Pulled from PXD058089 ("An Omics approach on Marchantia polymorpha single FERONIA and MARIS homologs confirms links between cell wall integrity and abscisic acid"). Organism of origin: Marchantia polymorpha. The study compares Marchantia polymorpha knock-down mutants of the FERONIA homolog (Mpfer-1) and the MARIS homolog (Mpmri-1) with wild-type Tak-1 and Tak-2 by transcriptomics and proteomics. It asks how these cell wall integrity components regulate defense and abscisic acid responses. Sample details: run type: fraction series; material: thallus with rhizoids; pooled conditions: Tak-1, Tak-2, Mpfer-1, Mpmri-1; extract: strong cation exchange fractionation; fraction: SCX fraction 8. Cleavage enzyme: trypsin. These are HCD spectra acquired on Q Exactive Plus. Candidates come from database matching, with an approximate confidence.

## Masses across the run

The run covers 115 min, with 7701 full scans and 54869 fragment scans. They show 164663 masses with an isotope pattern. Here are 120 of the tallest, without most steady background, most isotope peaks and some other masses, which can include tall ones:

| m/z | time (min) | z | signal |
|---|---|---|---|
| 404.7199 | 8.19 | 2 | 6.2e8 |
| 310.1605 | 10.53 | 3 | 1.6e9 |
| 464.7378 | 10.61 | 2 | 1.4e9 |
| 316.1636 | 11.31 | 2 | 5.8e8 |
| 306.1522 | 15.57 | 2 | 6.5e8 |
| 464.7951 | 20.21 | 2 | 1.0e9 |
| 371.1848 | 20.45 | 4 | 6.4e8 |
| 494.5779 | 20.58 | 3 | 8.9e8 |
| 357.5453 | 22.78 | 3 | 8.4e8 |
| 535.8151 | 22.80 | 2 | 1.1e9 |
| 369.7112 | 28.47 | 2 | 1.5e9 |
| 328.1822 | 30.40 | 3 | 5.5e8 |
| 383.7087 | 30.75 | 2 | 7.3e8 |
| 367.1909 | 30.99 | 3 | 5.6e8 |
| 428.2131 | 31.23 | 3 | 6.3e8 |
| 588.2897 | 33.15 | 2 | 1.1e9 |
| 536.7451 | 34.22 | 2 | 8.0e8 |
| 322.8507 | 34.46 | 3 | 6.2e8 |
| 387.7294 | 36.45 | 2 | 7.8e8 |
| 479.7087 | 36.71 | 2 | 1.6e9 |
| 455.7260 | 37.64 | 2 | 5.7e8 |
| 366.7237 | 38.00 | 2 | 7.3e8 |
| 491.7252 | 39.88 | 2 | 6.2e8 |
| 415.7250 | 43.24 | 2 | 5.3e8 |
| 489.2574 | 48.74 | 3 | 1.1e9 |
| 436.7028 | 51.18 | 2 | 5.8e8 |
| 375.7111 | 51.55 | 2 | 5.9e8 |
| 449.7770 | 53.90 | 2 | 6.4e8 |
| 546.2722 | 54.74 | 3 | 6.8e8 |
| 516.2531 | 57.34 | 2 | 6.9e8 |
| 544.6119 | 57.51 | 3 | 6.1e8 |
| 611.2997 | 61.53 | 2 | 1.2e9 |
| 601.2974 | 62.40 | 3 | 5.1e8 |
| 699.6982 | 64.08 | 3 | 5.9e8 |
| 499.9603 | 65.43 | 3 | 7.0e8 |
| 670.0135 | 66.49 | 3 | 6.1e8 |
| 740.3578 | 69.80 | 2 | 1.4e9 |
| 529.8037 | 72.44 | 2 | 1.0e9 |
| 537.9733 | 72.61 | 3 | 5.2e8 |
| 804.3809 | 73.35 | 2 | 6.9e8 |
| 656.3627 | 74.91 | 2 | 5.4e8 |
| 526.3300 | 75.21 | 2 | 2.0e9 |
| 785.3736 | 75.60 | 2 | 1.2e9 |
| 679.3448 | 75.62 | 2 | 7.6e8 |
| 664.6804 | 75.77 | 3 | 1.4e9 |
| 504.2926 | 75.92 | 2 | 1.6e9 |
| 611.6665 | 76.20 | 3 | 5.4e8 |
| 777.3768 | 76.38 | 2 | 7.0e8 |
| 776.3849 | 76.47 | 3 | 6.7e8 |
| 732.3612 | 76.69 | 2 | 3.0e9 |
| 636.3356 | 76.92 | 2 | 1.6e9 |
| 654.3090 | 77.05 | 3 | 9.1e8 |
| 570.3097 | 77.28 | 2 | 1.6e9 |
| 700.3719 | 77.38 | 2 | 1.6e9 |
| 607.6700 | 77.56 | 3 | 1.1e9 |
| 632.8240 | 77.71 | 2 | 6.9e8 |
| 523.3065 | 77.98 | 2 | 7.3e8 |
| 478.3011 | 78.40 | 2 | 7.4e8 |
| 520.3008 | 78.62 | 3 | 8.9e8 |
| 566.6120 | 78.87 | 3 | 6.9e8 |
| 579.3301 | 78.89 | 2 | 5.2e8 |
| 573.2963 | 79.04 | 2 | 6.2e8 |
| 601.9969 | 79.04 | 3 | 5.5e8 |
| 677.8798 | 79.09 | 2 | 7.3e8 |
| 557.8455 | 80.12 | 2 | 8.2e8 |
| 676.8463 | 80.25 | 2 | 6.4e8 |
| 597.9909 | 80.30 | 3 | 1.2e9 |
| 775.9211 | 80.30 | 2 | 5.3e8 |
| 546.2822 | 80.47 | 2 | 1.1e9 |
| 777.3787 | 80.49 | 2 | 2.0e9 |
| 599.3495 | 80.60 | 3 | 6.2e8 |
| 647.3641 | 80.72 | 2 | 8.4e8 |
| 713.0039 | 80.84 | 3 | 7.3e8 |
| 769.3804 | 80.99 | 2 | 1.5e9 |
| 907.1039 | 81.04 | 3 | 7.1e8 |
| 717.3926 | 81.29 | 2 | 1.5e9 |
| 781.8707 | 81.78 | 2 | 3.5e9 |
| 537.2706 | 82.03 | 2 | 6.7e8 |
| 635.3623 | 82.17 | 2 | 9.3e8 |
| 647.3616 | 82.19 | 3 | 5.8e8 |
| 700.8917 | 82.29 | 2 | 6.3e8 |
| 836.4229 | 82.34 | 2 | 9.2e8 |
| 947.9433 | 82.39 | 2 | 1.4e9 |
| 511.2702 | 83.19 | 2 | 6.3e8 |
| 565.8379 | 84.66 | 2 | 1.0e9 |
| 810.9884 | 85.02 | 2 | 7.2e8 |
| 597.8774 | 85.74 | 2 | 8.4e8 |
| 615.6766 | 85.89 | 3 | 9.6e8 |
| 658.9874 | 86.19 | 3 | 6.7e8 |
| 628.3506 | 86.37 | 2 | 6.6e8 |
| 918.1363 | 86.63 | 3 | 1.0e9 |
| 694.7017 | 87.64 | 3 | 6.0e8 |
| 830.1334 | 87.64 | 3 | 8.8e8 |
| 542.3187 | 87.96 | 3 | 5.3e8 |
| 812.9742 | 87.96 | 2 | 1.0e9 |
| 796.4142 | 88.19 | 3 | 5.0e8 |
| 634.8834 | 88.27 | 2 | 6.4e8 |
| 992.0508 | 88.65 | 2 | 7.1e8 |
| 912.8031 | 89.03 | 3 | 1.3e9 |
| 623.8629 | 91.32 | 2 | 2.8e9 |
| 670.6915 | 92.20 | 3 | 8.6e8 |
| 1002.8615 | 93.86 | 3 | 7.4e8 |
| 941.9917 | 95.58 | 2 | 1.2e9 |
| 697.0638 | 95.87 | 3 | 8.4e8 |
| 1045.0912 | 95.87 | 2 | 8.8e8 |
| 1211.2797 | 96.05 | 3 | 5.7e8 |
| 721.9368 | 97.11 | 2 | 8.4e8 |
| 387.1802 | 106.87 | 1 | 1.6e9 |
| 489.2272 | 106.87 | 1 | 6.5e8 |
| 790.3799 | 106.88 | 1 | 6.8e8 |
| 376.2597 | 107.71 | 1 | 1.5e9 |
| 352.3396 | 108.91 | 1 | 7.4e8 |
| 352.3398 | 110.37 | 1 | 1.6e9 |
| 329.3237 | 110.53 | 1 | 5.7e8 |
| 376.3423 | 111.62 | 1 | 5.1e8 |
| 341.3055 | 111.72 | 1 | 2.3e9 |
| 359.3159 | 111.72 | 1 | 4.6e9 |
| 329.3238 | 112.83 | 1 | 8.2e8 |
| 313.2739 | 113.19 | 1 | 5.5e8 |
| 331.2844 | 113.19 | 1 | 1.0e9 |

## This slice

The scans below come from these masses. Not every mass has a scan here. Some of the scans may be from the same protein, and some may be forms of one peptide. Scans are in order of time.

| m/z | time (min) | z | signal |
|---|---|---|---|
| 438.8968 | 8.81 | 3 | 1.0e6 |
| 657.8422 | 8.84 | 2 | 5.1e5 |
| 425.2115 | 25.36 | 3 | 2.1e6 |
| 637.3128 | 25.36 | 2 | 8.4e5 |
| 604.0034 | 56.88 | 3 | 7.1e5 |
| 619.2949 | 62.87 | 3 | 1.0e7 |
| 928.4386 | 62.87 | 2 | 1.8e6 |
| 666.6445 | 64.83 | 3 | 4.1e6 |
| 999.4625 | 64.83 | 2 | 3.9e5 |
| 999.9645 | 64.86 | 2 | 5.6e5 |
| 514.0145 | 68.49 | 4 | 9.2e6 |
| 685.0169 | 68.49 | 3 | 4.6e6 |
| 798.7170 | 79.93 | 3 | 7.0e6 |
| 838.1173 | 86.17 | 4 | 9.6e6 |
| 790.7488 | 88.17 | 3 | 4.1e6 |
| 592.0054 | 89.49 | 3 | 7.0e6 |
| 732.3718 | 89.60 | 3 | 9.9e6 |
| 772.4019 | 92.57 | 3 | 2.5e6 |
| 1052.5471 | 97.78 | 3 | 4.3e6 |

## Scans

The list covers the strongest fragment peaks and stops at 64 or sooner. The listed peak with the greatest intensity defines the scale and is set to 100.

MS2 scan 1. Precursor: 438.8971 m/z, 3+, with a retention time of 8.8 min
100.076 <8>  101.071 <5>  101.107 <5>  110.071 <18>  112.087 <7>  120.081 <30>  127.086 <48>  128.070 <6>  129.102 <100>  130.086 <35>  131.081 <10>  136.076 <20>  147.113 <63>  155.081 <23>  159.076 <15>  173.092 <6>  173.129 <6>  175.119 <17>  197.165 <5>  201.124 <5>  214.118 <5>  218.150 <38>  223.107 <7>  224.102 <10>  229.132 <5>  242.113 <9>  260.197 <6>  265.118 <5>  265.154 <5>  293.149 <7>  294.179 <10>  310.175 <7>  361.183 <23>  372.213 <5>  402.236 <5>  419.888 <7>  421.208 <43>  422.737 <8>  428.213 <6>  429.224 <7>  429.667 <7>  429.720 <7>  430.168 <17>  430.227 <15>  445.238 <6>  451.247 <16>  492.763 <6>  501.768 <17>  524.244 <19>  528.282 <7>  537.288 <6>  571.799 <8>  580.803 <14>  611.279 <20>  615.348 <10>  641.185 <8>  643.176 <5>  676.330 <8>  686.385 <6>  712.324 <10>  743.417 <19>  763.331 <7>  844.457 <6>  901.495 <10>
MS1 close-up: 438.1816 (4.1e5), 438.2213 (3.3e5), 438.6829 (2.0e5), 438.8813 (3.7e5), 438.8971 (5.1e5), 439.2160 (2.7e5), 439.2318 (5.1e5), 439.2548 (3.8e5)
Marked peaks: {"y1 +K": 147.113, "y4 +PAS": 402.236, "y6 +GR": 615.348, "y7 +A": 686.385, "y8 +G": 743.417, "y8(2+)": 372.213, "y9 +T": 844.457, "y9(2+)": 422.737, "y10 +G": 901.495, "y10(2+)": 451.247, "y11(2+) +T": 501.768, "y12(2+) +A": 537.288, "y13(2+) +S": 580.803, "y14(3+) +P": 419.888, "b2 +GP": 155.081, "b3 +S": 242.113, "y1-H2O": 129.102, "y1-NH3": 130.086, "y11-H2O(2+)": 492.763, "y12-H2O(2+)": 528.282, "y13-H2O(2+)": 571.799, "b3-H2O": 224.102, "b8-H2O": 611.279, "a2": 127.086, "a3": 214.118, "immonium K": 101.107, "immonium R-NH3": 112.087}
Best match: GPSATGTGAGRPASK, secure
Probably co-isolated: KSTQASTSYGER (3+, m/z 438.88): y1 175.119, y3 361.183, b4 445.238, y4 524.244, y6 712.324

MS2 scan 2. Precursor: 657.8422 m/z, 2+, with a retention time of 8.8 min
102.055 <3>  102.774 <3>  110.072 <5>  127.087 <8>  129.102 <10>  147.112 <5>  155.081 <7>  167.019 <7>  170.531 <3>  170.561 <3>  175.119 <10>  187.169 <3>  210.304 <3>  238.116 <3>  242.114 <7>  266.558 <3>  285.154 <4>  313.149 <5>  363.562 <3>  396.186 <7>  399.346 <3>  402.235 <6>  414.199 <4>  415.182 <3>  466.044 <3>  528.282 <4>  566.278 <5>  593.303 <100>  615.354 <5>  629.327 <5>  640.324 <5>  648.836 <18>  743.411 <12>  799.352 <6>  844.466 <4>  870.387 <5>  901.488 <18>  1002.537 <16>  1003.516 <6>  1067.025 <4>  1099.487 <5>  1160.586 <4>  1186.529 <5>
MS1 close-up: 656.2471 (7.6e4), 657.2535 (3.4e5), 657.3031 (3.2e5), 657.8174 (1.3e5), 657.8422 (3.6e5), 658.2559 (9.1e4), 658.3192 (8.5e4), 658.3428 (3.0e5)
Same neutral mass as scan 1, in a different charge state and at about the same time. Shared peaks include that scan's b2, b3, y1, y4, y6, y8, y9 and y10.
Marked peaks: {"y1 +K": 147.112, "y4 +PAS": 402.235, "y6 +GR": 615.354, "y8 +GA": 743.411, "y9 +T": 844.466, "y10 +G": 901.488, "y11 +T": 1002.537, "y13 +SA": 1160.586, "y14(2+) +P": 629.327, "b2 +GP": 155.081, "b3 +S": 242.114, "b4 +A": 313.149, "b5 +T": 414.199, "y1-H2O": 129.102, "y12-H2O(2+)": 528.282, "b5-H2O": 396.186, "a2": 127.087, "a4": 285.154, "p-H2O(2+)": 648.836}
Best match: GPSATGTGAGRPASK, secure

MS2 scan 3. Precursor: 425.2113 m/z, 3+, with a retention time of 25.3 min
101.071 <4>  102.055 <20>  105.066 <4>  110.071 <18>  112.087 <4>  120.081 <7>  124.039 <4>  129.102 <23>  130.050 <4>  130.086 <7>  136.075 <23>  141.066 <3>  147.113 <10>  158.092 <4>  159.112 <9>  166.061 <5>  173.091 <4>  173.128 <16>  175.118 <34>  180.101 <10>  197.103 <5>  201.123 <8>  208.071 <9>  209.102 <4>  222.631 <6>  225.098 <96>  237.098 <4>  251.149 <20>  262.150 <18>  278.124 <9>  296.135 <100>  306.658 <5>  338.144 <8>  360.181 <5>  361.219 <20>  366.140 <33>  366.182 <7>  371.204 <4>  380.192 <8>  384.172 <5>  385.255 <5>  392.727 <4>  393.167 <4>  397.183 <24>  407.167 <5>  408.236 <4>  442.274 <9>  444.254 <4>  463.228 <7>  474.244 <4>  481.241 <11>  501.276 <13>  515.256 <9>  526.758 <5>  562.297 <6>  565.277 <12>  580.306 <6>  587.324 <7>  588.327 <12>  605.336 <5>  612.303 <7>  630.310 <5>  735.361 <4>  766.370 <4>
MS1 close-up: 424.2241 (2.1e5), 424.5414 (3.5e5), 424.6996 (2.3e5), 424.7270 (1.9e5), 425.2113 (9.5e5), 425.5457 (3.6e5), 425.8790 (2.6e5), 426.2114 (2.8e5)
Marked peaks: {"y1 +R": 175.118, "y2 +S": 262.150, "y3 +V": 361.219, "y5 +GM[Oxidation]": 565.277, "b2 +LH": 251.149, "b3 +E": 380.192, "b4 +T": 481.241, "b5 +V": 580.306, "b7 +EG": 766.370, "y1-NH3": 158.092, "y4-CH4SO": 444.254, "y5-CH4SO": 501.276, "b4-H2O": 463.228, "b5-H2O": 562.297, "immonium E": 102.055, "immonium H": 110.071, "immonium R-NH3": 112.087}
Best match: LHETVEGM[Oxidation]VSR, secure

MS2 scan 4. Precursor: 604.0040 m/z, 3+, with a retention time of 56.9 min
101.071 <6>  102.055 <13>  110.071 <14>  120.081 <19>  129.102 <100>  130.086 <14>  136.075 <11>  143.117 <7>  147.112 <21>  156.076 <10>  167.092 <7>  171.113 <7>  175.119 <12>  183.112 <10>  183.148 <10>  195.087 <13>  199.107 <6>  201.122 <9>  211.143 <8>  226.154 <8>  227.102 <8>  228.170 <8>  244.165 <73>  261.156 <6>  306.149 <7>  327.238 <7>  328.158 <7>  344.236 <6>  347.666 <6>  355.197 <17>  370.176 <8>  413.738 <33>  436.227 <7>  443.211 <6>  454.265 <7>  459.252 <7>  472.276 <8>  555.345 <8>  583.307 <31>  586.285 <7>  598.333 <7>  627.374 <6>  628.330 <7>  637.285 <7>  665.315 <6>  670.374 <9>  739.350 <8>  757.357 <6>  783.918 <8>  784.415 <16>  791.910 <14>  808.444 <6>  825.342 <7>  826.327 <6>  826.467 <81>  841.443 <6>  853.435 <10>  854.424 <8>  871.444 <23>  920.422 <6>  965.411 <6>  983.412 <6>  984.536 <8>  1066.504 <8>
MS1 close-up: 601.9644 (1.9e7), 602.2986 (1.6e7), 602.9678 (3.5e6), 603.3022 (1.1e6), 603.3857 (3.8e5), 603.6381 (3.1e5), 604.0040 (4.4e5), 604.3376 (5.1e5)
Marked peaks: {"y1 +K": 147.112, "y2 +P": 244.165, "y4 +VE": 472.276, "y7 +PEK": 826.467, "y7(2+)": 413.738, "y11(2+)": 628.330, "y14(2+) +VDI": 791.910, "y15(2+) +V": 841.443, "b2 +KV": 228.170, "b3 +V": 327.238, "b5 +DI": 555.345, "b6 +D": 670.374, "b7 +N": 784.415, "b8 +S": 871.444, "b8(2+)": 436.227, "b9 +L": 984.536, "b14(2+)": 783.918, "y1-H2O": 129.102, "y1-NH3": 130.086, "y2-H2O": 226.154, "y3-H2O": 355.197, "y4-H2O": 454.265, "y7-H2O": 808.444, "b2-NH3": 211.143, "b8-H2O": 853.435, "b8-NH3": 854.424, "p-NH3(3+)": 598.333, "SL-H2O internal": 183.112, "PE-CO internal": 199.107, "SL internal": 201.122, "PE internal": 227.102, "VDID internal": 443.211, "PEKVE internal": 583.307, "immonium E": 102.055}
Best match: KVVDIDNSLPEKVEPK, secure

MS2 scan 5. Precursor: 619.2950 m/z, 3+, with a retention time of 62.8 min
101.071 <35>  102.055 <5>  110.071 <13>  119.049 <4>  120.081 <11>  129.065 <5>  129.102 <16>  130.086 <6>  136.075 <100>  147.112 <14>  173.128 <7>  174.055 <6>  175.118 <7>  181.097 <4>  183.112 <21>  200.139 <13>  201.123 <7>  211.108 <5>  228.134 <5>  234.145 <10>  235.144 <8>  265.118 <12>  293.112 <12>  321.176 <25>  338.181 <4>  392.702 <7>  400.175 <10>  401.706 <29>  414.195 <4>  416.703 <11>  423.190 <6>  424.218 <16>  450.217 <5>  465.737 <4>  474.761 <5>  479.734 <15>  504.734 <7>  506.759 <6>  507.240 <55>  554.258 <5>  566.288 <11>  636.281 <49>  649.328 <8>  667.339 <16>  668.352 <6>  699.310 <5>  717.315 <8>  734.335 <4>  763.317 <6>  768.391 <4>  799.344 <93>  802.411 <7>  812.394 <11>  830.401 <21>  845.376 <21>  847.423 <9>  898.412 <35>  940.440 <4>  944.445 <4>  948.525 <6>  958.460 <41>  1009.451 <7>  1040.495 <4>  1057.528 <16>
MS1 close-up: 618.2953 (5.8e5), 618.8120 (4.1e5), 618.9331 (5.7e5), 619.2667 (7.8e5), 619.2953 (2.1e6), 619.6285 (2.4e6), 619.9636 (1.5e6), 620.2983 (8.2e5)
Marked peaks: {"y1 +K": 147.112, "y2 +S": 234.145, "y3 +S": 321.176, "y4 +E": 450.217, "y5 +G": 507.240, "y6 +E": 636.281, "y7 +Y": 799.344, "y7(2+)": 400.175, "y8 +V": 898.412, "b2 +IS": 201.123, "b5 +LHD": 566.288, "b6 +T": 667.339, "b7 +Y": 830.401, "b8 +Q": 958.460, "b8(2+)": 479.734, "b9 +V": 1057.528, "y1-H2O": 129.102, "y1-NH3": 130.086, "y9-NH3": 1009.451, "y9-H2O(2+)": 504.734, "y13-NH3(2+)": 763.317, "b2-H2O": 183.112, "b6-H2O": 649.328, "b7-H2O": 812.394, "b9-NH3": 1040.495, "a2": 173.128, "a7": 802.411, "QV-CO internal": 200.139, "QV internal": 228.134, "TY internal": 265.118, "YE internal": 293.112, "SLH internal": 338.181, "YQVY internal": 554.258, "immonium Q": 101.071, "immonium E": 102.055, "immonium H": 110.071, "immonium Y": 136.075}
Best match: ISLHDTYQVYEGESSK, secure

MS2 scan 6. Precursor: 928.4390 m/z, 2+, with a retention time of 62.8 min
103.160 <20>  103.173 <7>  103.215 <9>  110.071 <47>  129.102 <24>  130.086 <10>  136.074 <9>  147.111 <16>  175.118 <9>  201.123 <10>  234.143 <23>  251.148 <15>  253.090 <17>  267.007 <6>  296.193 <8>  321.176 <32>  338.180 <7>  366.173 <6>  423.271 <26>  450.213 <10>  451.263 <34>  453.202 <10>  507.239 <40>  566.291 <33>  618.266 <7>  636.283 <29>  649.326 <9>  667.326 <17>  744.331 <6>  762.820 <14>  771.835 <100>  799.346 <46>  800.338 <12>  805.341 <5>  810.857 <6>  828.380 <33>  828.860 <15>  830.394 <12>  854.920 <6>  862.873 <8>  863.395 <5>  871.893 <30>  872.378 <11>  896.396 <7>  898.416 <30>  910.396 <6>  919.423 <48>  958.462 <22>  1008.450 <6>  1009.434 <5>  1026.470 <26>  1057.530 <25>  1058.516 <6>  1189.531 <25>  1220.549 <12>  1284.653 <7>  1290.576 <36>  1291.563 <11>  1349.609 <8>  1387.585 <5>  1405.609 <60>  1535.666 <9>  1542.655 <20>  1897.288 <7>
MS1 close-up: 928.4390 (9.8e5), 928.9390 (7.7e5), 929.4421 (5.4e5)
Same neutral mass as scan 5, at another charge and at about the same time. Shared peaks include that scan's y1, y2, y3, y4, y5, y6, y7 and y8.
Marked peaks: {"y1 +K": 147.111, "y2 +S": 234.143, "y3 +S": 321.176, "y4 +E": 450.213, "y5 +G": 507.239, "y6 +E": 636.283, "y7 +Y": 799.346, "y8 +V": 898.416, "y9 +Q": 1026.470, "y10 +Y": 1189.531, "y11 +T": 1290.576, "y12 +D": 1405.609, "y13 +H": 1542.655, "y13(2+)": 771.835, "y14(2+) +L": 828.380, "y15(2+) +S": 871.893, "b2 +IS": 201.123, "b4 +LH": 451.263, "b5 +D": 566.291, "b7 +TY": 830.394, "b8 +Q": 958.462, "b9 +V": 1057.530, "y1-H2O": 129.102, "y1-NH3": 130.086, "y6-H2O": 618.266, "y9-H2O": 1008.450, "y9-NH3": 1009.434, "y12-H2O": 1387.585, "y13-H2O(2+)": 762.820, "b3-H2O": 296.193, "b6-H2O": 649.326, "a4": 423.271, "p-H2O(2+)": 919.423, "LH internal": 251.148, "HD internal": 253.090, "SLH internal": 338.180, "LHD internal": 366.173, "immonium H": 110.071, "immonium Y": 136.074}
Best match: ISLHDTYQVYEGESSK, secure

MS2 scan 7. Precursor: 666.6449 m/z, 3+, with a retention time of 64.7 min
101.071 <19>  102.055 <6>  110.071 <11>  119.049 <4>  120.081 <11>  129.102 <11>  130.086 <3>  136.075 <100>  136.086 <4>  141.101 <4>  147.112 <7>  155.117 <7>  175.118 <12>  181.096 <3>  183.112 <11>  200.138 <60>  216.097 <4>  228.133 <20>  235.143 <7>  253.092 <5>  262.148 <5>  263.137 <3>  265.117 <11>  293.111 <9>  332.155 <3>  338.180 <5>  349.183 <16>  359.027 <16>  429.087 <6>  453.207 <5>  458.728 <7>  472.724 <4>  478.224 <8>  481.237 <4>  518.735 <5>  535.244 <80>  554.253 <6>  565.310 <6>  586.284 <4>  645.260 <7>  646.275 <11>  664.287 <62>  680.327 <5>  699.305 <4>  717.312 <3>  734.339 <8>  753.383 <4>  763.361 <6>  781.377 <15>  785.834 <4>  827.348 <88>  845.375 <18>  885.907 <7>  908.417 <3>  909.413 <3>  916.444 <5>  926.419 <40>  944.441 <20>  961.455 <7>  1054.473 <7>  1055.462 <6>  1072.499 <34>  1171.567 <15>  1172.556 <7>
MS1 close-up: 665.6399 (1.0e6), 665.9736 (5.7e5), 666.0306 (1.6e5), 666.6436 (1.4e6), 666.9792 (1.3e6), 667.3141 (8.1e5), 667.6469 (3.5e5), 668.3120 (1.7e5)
Marked peaks: {"y1 +R": 175.118, "y2 +S": 262.148, "y3 +S": 349.183, "y4 +E": 478.224, "y5 +G": 535.244, "y6 +E": 664.287, "y7 +Y": 827.348, "y8 +V": 926.419, "y9 +Q": 1054.473, "y12(2+) +DTY": 717.312, "y13(2+) +H": 785.834, "y15(2+) +SL": 885.907, "b2 +NI": 228.133, "b5 +SLH": 565.310, "b6 +D": 680.327, "b7 +T": 781.377, "b8 +Y": 944.441, "b8(2+)": 472.724, "b9 +Q": 1072.499, "b10 +V": 1171.567, "b10(2+)": 586.284, "y3-NH3": 332.155, "y6-H2O": 646.275, "y8-H2O": 908.417, "y9-H2O(2+)": 518.735, "b7-H2O": 763.361, "b9-NH3": 1055.462, "a2": 200.138, "a7": 753.383, "a8": 916.444, "VY-CO internal": 235.143, "HD internal": 253.092, "VY internal": 263.137, "TY internal": 265.117, "YE internal": 293.111, "SLH internal": 338.180, "SLHD internal": 453.207, "immonium Q": 101.071, "immonium E": 102.055, "immonium H": 110.071, "immonium Y": 136.075, "y8-H2O M+1": 909.413}
Best match: NISLHDTYQVYEGESSR, secure

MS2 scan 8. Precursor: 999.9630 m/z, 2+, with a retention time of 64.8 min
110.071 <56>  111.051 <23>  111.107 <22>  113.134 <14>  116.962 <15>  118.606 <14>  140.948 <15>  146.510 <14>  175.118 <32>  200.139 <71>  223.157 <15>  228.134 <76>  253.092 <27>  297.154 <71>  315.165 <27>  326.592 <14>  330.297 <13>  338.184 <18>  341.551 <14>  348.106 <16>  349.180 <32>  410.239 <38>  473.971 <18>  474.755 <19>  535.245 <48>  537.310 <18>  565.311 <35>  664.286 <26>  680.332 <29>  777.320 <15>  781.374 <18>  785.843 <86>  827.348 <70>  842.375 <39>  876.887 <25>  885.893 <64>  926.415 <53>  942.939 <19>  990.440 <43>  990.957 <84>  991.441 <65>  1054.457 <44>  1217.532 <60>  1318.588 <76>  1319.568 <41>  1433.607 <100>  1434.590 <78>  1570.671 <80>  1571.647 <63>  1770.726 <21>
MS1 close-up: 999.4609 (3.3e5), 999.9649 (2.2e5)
Marked peaks: {"y1 +R": 175.118, "y3 +SS": 349.180, "y5 +GE": 535.245, "y6 +E": 664.286, "y7 +Y": 827.348, "y8 +V": 926.415, "y9 +Q": 1054.457, "y10 +Y": 1217.532, "y11 +T": 1318.588, "y12 +D": 1433.607, "y13 +H": 1570.671, "y13(2+)": 785.843, "y14(2+) +L": 842.375, "y15(2+) +S": 885.893, "b2 +NI": 228.134, "b3 +S": 315.165, "b5 +LH": 565.311, "b6 +D": 680.332, "b7 +T": 781.374, "y13-NH3(2+)": 777.320, "y15-H2O(2+)": 876.887, "b3-H2O": 297.154, "b4-H2O": 410.239, "a2": 200.139, "a5": 537.310, "p-H2O(2+)": 990.440, "p-NH3(2+)": 990.957, "HD internal": 253.092, "immonium H": 110.071}
Best match: NISLHDTYQVYEGESSR isolated at M+1, secure

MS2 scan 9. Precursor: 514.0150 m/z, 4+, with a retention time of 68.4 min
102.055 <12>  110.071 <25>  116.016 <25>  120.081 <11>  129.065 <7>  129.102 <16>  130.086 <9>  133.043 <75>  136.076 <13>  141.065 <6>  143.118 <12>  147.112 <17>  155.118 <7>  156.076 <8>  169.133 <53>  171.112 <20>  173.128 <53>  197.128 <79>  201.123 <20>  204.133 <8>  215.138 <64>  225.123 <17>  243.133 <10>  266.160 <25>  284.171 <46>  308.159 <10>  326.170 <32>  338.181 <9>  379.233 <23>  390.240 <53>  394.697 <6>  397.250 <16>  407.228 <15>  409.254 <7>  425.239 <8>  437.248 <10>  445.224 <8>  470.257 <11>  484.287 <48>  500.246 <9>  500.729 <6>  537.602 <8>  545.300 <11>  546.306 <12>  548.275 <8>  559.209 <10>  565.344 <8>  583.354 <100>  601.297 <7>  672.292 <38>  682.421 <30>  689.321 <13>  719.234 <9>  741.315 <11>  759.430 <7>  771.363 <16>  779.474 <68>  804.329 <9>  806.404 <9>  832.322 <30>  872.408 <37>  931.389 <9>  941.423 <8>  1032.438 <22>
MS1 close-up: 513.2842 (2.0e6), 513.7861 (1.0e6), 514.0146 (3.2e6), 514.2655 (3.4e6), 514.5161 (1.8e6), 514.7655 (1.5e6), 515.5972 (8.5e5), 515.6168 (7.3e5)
Marked peaks: {"y1 +K": 147.112, "y2 +H": 284.171, "y3 +I": 397.250, "y4 +S": 484.287, "y5 +V": 583.354, "y6 +V": 682.421, "y7 +P": 779.474, "y7(2+)": 390.240, "y8(2+) +C[Carbamidomethyl]": 470.257, "y14(3+)": 537.602, "b2 +EL": 243.133, "y1-H2O": 129.102, "y1-NH3": 130.086, "y2-H2O": 266.160, "y5-H2O": 565.344, "b2-H2O": 225.123, "b3-H2O": 326.170, "b4-H2O": 425.239, "a1": 102.055, "a2": 215.138, "PV-CO internal": 169.133, "TV-CO internal": 173.128, "PV internal": 197.128, "TV internal": 201.123, "SIH internal": 338.181, "VSIH internal": 437.248, "LRDD internal": 500.246, "immonium H": 110.071, "immonium C(cam)": 133.043}
Best match: ELTVLRDDGDC[Carbamidomethyl]PVVSIHK, secure

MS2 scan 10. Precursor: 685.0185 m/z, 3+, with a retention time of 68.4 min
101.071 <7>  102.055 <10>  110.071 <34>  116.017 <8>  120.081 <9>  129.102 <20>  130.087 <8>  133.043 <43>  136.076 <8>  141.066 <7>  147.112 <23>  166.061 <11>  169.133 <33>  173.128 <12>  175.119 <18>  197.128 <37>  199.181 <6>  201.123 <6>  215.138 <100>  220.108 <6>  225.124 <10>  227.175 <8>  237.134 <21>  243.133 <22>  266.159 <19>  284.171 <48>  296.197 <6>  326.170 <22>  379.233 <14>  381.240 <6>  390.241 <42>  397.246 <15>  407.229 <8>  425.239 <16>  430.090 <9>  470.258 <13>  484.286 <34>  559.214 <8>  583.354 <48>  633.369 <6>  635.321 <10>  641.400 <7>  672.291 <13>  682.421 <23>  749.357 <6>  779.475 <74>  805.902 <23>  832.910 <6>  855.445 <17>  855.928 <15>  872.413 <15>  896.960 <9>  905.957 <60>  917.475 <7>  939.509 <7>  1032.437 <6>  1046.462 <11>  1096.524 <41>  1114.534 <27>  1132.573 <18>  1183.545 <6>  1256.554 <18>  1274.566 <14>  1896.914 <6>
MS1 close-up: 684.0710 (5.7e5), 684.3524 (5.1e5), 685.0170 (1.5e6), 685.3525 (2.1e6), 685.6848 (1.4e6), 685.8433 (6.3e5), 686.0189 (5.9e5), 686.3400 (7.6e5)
The same neutral mass as scan 9, in a different charge state and at about the same time. Recurring here: scan 9's y1, y2, y4, y5, y6, y7, y7(2+) and y8(2+).
Marked peaks: {"y1 +K": 147.112, "y2 +H": 284.171, "y4 +SI": 484.286, "y5 +V": 583.354, "y6 +V": 682.421, "y7 +P": 779.475, "y7(2+)": 390.241, "y8 +C[Carbamidomethyl]": 939.509, "y8(2+)": 470.258, "y13(2+)": 749.357, "y14(2+) +L": 805.902, "y16(2+) +TV": 905.957, "b2 +EL": 243.133, "b10": 1114.534, "b11 +C[Carbamidomethyl]": 1274.566, "y1-H2O": 129.102, "y1-NH3": 130.087, "y2-H2O": 266.159, "y7-H2O(2+)": 381.240, "y16-H2O(2+)": 896.960, "b2-H2O": 225.124, "b3-H2O": 326.170, "b4-H2O": 425.239, "b10-H2O": 1096.524, "b11-H2O": 1256.554, "a1": 102.055, "a2": 215.138, "PV-CO internal": 169.133, "TV-CO internal": 173.128, "PV internal": 197.128, "TV internal": 201.123, "PVV internal": 296.197, "PVVSIH internal": 633.369, "immonium H": 110.071, "immonium C(cam)": 133.043}
Best match: ELTVLRDDGDC[Carbamidomethyl]PVVSIHK, secure

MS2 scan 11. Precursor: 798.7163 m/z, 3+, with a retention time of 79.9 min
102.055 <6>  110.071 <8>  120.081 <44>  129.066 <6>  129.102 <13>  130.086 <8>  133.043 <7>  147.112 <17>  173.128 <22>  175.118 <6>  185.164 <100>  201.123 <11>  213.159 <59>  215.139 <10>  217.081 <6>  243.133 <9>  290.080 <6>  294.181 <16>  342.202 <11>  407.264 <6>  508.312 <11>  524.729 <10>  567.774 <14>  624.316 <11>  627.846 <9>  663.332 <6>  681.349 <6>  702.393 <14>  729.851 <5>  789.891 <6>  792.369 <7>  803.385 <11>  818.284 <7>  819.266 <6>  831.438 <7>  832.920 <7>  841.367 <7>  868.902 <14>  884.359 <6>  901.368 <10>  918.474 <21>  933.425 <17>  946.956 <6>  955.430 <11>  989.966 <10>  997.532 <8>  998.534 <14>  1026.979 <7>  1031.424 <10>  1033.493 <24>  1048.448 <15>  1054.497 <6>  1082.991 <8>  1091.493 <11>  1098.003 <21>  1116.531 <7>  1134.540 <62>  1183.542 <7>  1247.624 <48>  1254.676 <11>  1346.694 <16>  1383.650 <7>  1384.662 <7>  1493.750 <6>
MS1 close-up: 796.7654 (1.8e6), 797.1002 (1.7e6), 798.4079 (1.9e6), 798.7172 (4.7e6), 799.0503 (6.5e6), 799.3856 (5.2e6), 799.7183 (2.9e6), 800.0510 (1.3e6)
Marked peaks: {"y1 +K": 147.112, "y2 +F": 294.181, "y3 +L": 407.264, "y4 +T": 508.312, "y6 +GH": 702.393, "y7 +E": 831.438, "y8 +S": 918.474, "y9 +D": 1033.493, "y10 +T": 1134.540, "y10(2+)": 567.774, "y11 +I": 1247.624, "y11(2+)": 624.316, "y12 +V": 1346.694, "y13 +F": 1493.750, "y15(2+) +GN": 832.920, "y17(2+) +NN": 946.956, "y18(2+) +C[Carbamidomethyl]": 1026.979, "y19(2+) +E": 1091.493, "b2 +VL": 213.159, "b3 +E": 342.202, "b9": 1048.448, "y1-H2O": 129.102, "y1-NH3": 130.086, "y10-H2O": 1116.531, "y19-NH3(2+)": 1082.991, "b8-NH3": 884.359, "b9-NH3": 1031.424, "a2": 185.164, "IT internal": 215.139, "TD internal": 217.081, "LE internal": 243.133, "EC[Carbamidomethyl] internal": 290.080, "immonium E": 102.055, "immonium H": 110.071, "immonium F": 120.081, "immonium C(cam)": 133.043}
Best match: VLEC[Carbamidomethyl]NNGNFVITDSEGHTLFK, secure

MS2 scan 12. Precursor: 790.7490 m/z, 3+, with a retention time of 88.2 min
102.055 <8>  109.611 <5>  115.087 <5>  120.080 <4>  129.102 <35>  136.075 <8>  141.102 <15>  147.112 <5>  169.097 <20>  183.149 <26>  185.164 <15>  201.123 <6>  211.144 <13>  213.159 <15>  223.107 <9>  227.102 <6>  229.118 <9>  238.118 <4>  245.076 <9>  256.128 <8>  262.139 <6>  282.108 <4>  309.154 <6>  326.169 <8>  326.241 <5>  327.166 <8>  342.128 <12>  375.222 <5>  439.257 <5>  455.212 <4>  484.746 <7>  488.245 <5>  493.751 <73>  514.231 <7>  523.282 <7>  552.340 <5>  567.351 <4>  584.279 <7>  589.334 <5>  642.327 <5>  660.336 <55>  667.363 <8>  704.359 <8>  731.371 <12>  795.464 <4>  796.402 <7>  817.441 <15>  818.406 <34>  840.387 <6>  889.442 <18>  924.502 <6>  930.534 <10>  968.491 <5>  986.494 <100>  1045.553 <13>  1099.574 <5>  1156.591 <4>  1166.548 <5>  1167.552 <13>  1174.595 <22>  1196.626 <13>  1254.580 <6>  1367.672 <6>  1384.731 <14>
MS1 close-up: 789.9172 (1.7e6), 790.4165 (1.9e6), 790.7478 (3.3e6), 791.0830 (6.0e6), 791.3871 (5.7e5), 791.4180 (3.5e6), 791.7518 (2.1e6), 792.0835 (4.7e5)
Marked peaks: {"y1 +K": 147.112, "y2 +D": 262.139, "y3 +L": 375.222, "y6 +PGM": 660.336, "y7 +A": 731.371, "y8 +S": 818.406, "y9 +A": 889.442, "y10 +P": 986.494, "y10(2+)": 493.751, "y11 +L": 1099.574, "y12 +P": 1196.626, "b5": 589.334, "b6 +D": 704.359, "b7 +I": 817.441, "b8 +L": 930.534, "b9 +D": 1045.553, "b9(2+)": 523.282, "b10 +E": 1174.595, "b12 +PL": 1384.731, "y1-H2O": 129.102, "y6-H2O": 642.327, "y10-H2O": 968.491, "y10-H2O(2+)": 484.746, "b10-H2O": 1156.591, "a2": 223.107, "PA-CO internal": 141.102, "PA internal": 169.097, "PL-CO internal": 183.149, "LD-CO internal": 201.123, "PL internal": 211.144, "EP internal": 227.102, "LD internal": 229.118, "PAS-H2O internal": 238.118, "DE internal": 245.076, "PAS internal": 256.128, "PLD internal": 326.169, "PASA internal": 327.166, "DEP internal": 342.128, "LDEP internal": 455.212, "PGMLD internal": 514.231, "PLDIL internal": 552.340, "PLDILD internal": 667.363, "immonium E": 102.055, "immonium Y": 136.075}
Best match: SYKPLDILDEPLPASAPGMLDK, secure

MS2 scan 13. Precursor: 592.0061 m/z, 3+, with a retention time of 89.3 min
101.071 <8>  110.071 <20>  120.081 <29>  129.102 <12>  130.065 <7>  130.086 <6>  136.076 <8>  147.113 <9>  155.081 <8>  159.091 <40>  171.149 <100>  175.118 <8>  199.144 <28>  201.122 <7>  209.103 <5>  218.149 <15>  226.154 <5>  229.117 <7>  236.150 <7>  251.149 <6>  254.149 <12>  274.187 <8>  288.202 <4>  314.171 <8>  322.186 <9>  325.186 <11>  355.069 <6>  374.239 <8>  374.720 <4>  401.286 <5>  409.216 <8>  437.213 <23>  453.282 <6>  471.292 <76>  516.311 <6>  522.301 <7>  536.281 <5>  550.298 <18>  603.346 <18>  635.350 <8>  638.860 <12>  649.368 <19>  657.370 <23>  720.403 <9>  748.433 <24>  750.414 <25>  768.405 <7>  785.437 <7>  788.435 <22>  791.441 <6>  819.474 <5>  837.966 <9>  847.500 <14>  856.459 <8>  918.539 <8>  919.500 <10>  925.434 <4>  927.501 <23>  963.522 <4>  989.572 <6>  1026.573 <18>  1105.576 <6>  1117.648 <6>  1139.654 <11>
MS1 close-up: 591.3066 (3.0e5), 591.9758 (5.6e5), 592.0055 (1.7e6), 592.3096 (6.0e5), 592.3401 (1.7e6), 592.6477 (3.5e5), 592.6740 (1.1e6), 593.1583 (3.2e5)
Marked peaks: no assignments
Best match: unassigned
Seems to contain ions of: GPGAGAEVTAGGVFSDLLR (3+, m/z 591.98): b2 155.081, y1 175.118, y2 288.202, y3 401.286, y4 516.311, y5 603.346, y6 750.414, b12 925.434, y9 963.522

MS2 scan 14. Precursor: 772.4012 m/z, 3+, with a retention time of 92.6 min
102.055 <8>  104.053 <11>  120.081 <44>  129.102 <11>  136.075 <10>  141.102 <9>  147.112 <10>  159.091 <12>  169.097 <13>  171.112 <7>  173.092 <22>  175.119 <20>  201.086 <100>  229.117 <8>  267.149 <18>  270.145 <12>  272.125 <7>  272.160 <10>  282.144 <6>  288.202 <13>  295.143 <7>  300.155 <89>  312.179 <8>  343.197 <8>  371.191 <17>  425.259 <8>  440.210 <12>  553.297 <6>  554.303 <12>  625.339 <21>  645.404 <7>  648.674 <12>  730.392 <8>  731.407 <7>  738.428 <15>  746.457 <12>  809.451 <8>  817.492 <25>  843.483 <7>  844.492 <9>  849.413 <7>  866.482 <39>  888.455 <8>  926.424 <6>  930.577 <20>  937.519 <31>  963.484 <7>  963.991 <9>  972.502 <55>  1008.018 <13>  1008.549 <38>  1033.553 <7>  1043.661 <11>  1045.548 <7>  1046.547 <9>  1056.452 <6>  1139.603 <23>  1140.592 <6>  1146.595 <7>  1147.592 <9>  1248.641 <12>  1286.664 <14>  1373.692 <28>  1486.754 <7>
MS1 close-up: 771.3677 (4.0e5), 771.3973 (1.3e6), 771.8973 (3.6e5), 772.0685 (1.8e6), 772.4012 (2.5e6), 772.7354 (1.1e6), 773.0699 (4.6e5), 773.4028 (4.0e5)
Marked peaks: {"y1 +R": 175.119, "y2 +H": 312.179, "y3 +I": 425.259, "y4 +E": 554.303, "y5 +A": 625.339, "y6 +L": 738.428, "y8 +GA": 866.482, "y9 +A": 937.519, "y10 +A": 1008.549, "y11 +M": 1139.603, "y12 +F": 1286.664, "y13 +S": 1373.692, "y17(2+)": 888.455, "y19(2+) +PA": 972.502, "y20(2+) +A": 1008.018, "b2 +AE": 201.086, "b3 +V": 300.155, "b4 +A": 371.191, "y19-NH3(2+)": 963.991, "b3-H2O": 282.144, "a2": 173.092, "a3": 272.160, "a4": 343.197, "AP-CO internal": 141.102, "AP internal": 169.097, "VA internal": 171.112, "EV internal": 229.117, "PAT internal": 270.145, "immonium E": 102.055, "immonium M": 104.053, "immonium F": 120.081}
Best match: AEVAPATSTLSFMAAGALAEIHR isolated at M+1, secure

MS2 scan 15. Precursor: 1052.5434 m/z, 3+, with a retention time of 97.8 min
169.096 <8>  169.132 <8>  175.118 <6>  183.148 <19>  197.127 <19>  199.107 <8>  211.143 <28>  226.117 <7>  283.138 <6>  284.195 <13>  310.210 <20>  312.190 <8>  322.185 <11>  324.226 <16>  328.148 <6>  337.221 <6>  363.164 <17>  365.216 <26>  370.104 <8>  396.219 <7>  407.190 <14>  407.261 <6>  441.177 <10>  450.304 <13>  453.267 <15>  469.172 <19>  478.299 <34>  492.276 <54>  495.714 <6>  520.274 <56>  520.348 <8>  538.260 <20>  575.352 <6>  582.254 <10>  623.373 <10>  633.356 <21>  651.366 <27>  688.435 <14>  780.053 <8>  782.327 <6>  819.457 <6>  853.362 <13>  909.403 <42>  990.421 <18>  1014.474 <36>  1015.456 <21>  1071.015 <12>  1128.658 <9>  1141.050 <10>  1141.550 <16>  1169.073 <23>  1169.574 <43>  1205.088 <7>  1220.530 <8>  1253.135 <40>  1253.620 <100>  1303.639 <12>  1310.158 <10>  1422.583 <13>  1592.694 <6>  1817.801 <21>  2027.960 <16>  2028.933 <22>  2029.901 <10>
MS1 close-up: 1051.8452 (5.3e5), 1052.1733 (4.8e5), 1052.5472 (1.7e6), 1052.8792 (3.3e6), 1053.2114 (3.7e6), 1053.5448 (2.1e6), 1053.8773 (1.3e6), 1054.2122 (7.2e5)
Marked peaks: {"y1 +R": 175.118, "y2 +F": 322.185, "y3(2+) +E": 226.117, "y4 +S": 538.260, "y6 +ED": 782.327, "y7 +A": 853.362, "y8 +H": 990.421, "y8(2+)": 495.714, "y10 +MV": 1220.530, "y12 +SD": 1422.583, "y14 +GI": 1592.694, "y16 +PQ": 1817.801, "y16(2+)": 909.403, "y18(2+) +PL": 1014.474, "y19(2+) +L": 1071.015, "y21(2+) +PV": 1169.073, "b3 +EPT": 328.148, "b6 +PLL": 651.366, "b8 +PA": 819.457, "b11 +PVL": 1128.658, "b4-H2O": 407.190, "b5-H2O": 520.274, "b6-H2O": 633.356, "a2": 199.107, "a6": 623.373, "PA internal": 169.096, "PV-CO internal": 169.132, "PL-CO internal": 183.148, "PV internal": 197.127, "PL internal": 211.143, "PQG internal": 283.138, "PVL internal": 310.210, "TPL internal": 312.190, "PLL internal": 324.226, "PAPV internal": 365.216, "LPQG internal": 396.219, "PVLP internal": 407.261, "PAPVL internal": 478.299, "PVLPL internal": 520.348, "PAPVLP internal": 575.352, "y21(2+) M+1": 1169.574}
Best match: EPTPLLPAPVLPLPQGISDMVHAEDSEFR, secure

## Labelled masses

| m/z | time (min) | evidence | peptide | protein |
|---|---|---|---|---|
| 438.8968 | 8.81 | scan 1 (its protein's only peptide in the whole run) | GPSATGTGAGRPASK | KATNA1 (rests on one peptide) |
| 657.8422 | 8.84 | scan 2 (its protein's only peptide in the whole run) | GPSATGTGAGRPASK | KATNA1 (rests on one peptide) |
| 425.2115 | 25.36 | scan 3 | LHETVEGM[Oxidation]VSR | SIS domain-containing protein (A0AAF6BRY2) |
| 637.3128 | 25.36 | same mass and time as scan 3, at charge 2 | LHETVEGM[Oxidation]VSR | SIS domain-containing protein (A0AAF6BRY2) |
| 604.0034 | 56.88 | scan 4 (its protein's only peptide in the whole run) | KVVDIDNSLPEKVEPK | Uncharacterized protein (A0A176VUH2) (rests on one peptide) |
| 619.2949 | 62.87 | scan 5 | ISLHDTYQVYEGESSK | Tubby C-terminal domain-containing protein (A0A176VUN4) |
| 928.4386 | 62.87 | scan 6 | ISLHDTYQVYEGESSK | Tubby C-terminal domain-containing protein (A0A176VUN4) |
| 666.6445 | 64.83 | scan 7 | NISLHDTYQVYEGESSR | a variant or close relative of Tubby C-terminal domain-containing protein (A0A176VUN4) |
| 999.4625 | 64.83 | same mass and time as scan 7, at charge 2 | NISLHDTYQVYEGESSR | a variant or close relative of Tubby C-terminal domain-containing protein (A0A176VUN4) |
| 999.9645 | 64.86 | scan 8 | NISLHDTYQVYEGESSR isolated at M+1 | a variant or close relative of Tubby C-terminal domain-containing protein (A0A176VUN4) |
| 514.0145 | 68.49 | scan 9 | ELTVLRDDGDC[Carbamidomethyl]PVVSIHK | Tubby C-terminal domain-containing protein (A0A176VUN4) |
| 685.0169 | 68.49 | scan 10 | ELTVLRDDGDC[Carbamidomethyl]PVVSIHK | Tubby C-terminal domain-containing protein (A0A176VUN4) |
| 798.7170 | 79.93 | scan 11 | VLEC[Carbamidomethyl]NNGNFVITDSEGHTLFK | Tubby C-terminal domain-containing protein (A0A176VUN4) |
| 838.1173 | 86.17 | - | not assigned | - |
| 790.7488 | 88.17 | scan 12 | SYKPLDILDEPLPASAPGMLDK | SIS domain-containing protein (A0AAF6BRY2) |
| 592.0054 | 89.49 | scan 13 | not assigned | - |
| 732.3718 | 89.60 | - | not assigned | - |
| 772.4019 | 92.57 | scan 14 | AEVAPATSTLSFMAAGALAEIHR isolated at M+1 | SIS domain-containing protein (A0AAF6BRY2) |
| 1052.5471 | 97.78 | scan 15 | EPTPLLPAPVLPLPQGISDMVHAEDSEFR | SIS domain-containing protein (A0AAF6BRY2) |

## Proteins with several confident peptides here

- Scans 3, 12, 14 and 15: 4 peptides of SIS domain-containing protein (Mp_6g14330, A0AAF6BRY2). These scans cover residues 85-113, 122-144, 302-323 and 463-473 of its 478 residues.
- Scans 5, 6, 7, 8, 9, 10 and 11: 4 peptides of Tubby C-terminal domain-containing protein (AXG93_2752s1470, A0A176VUN4) or of its close relatives.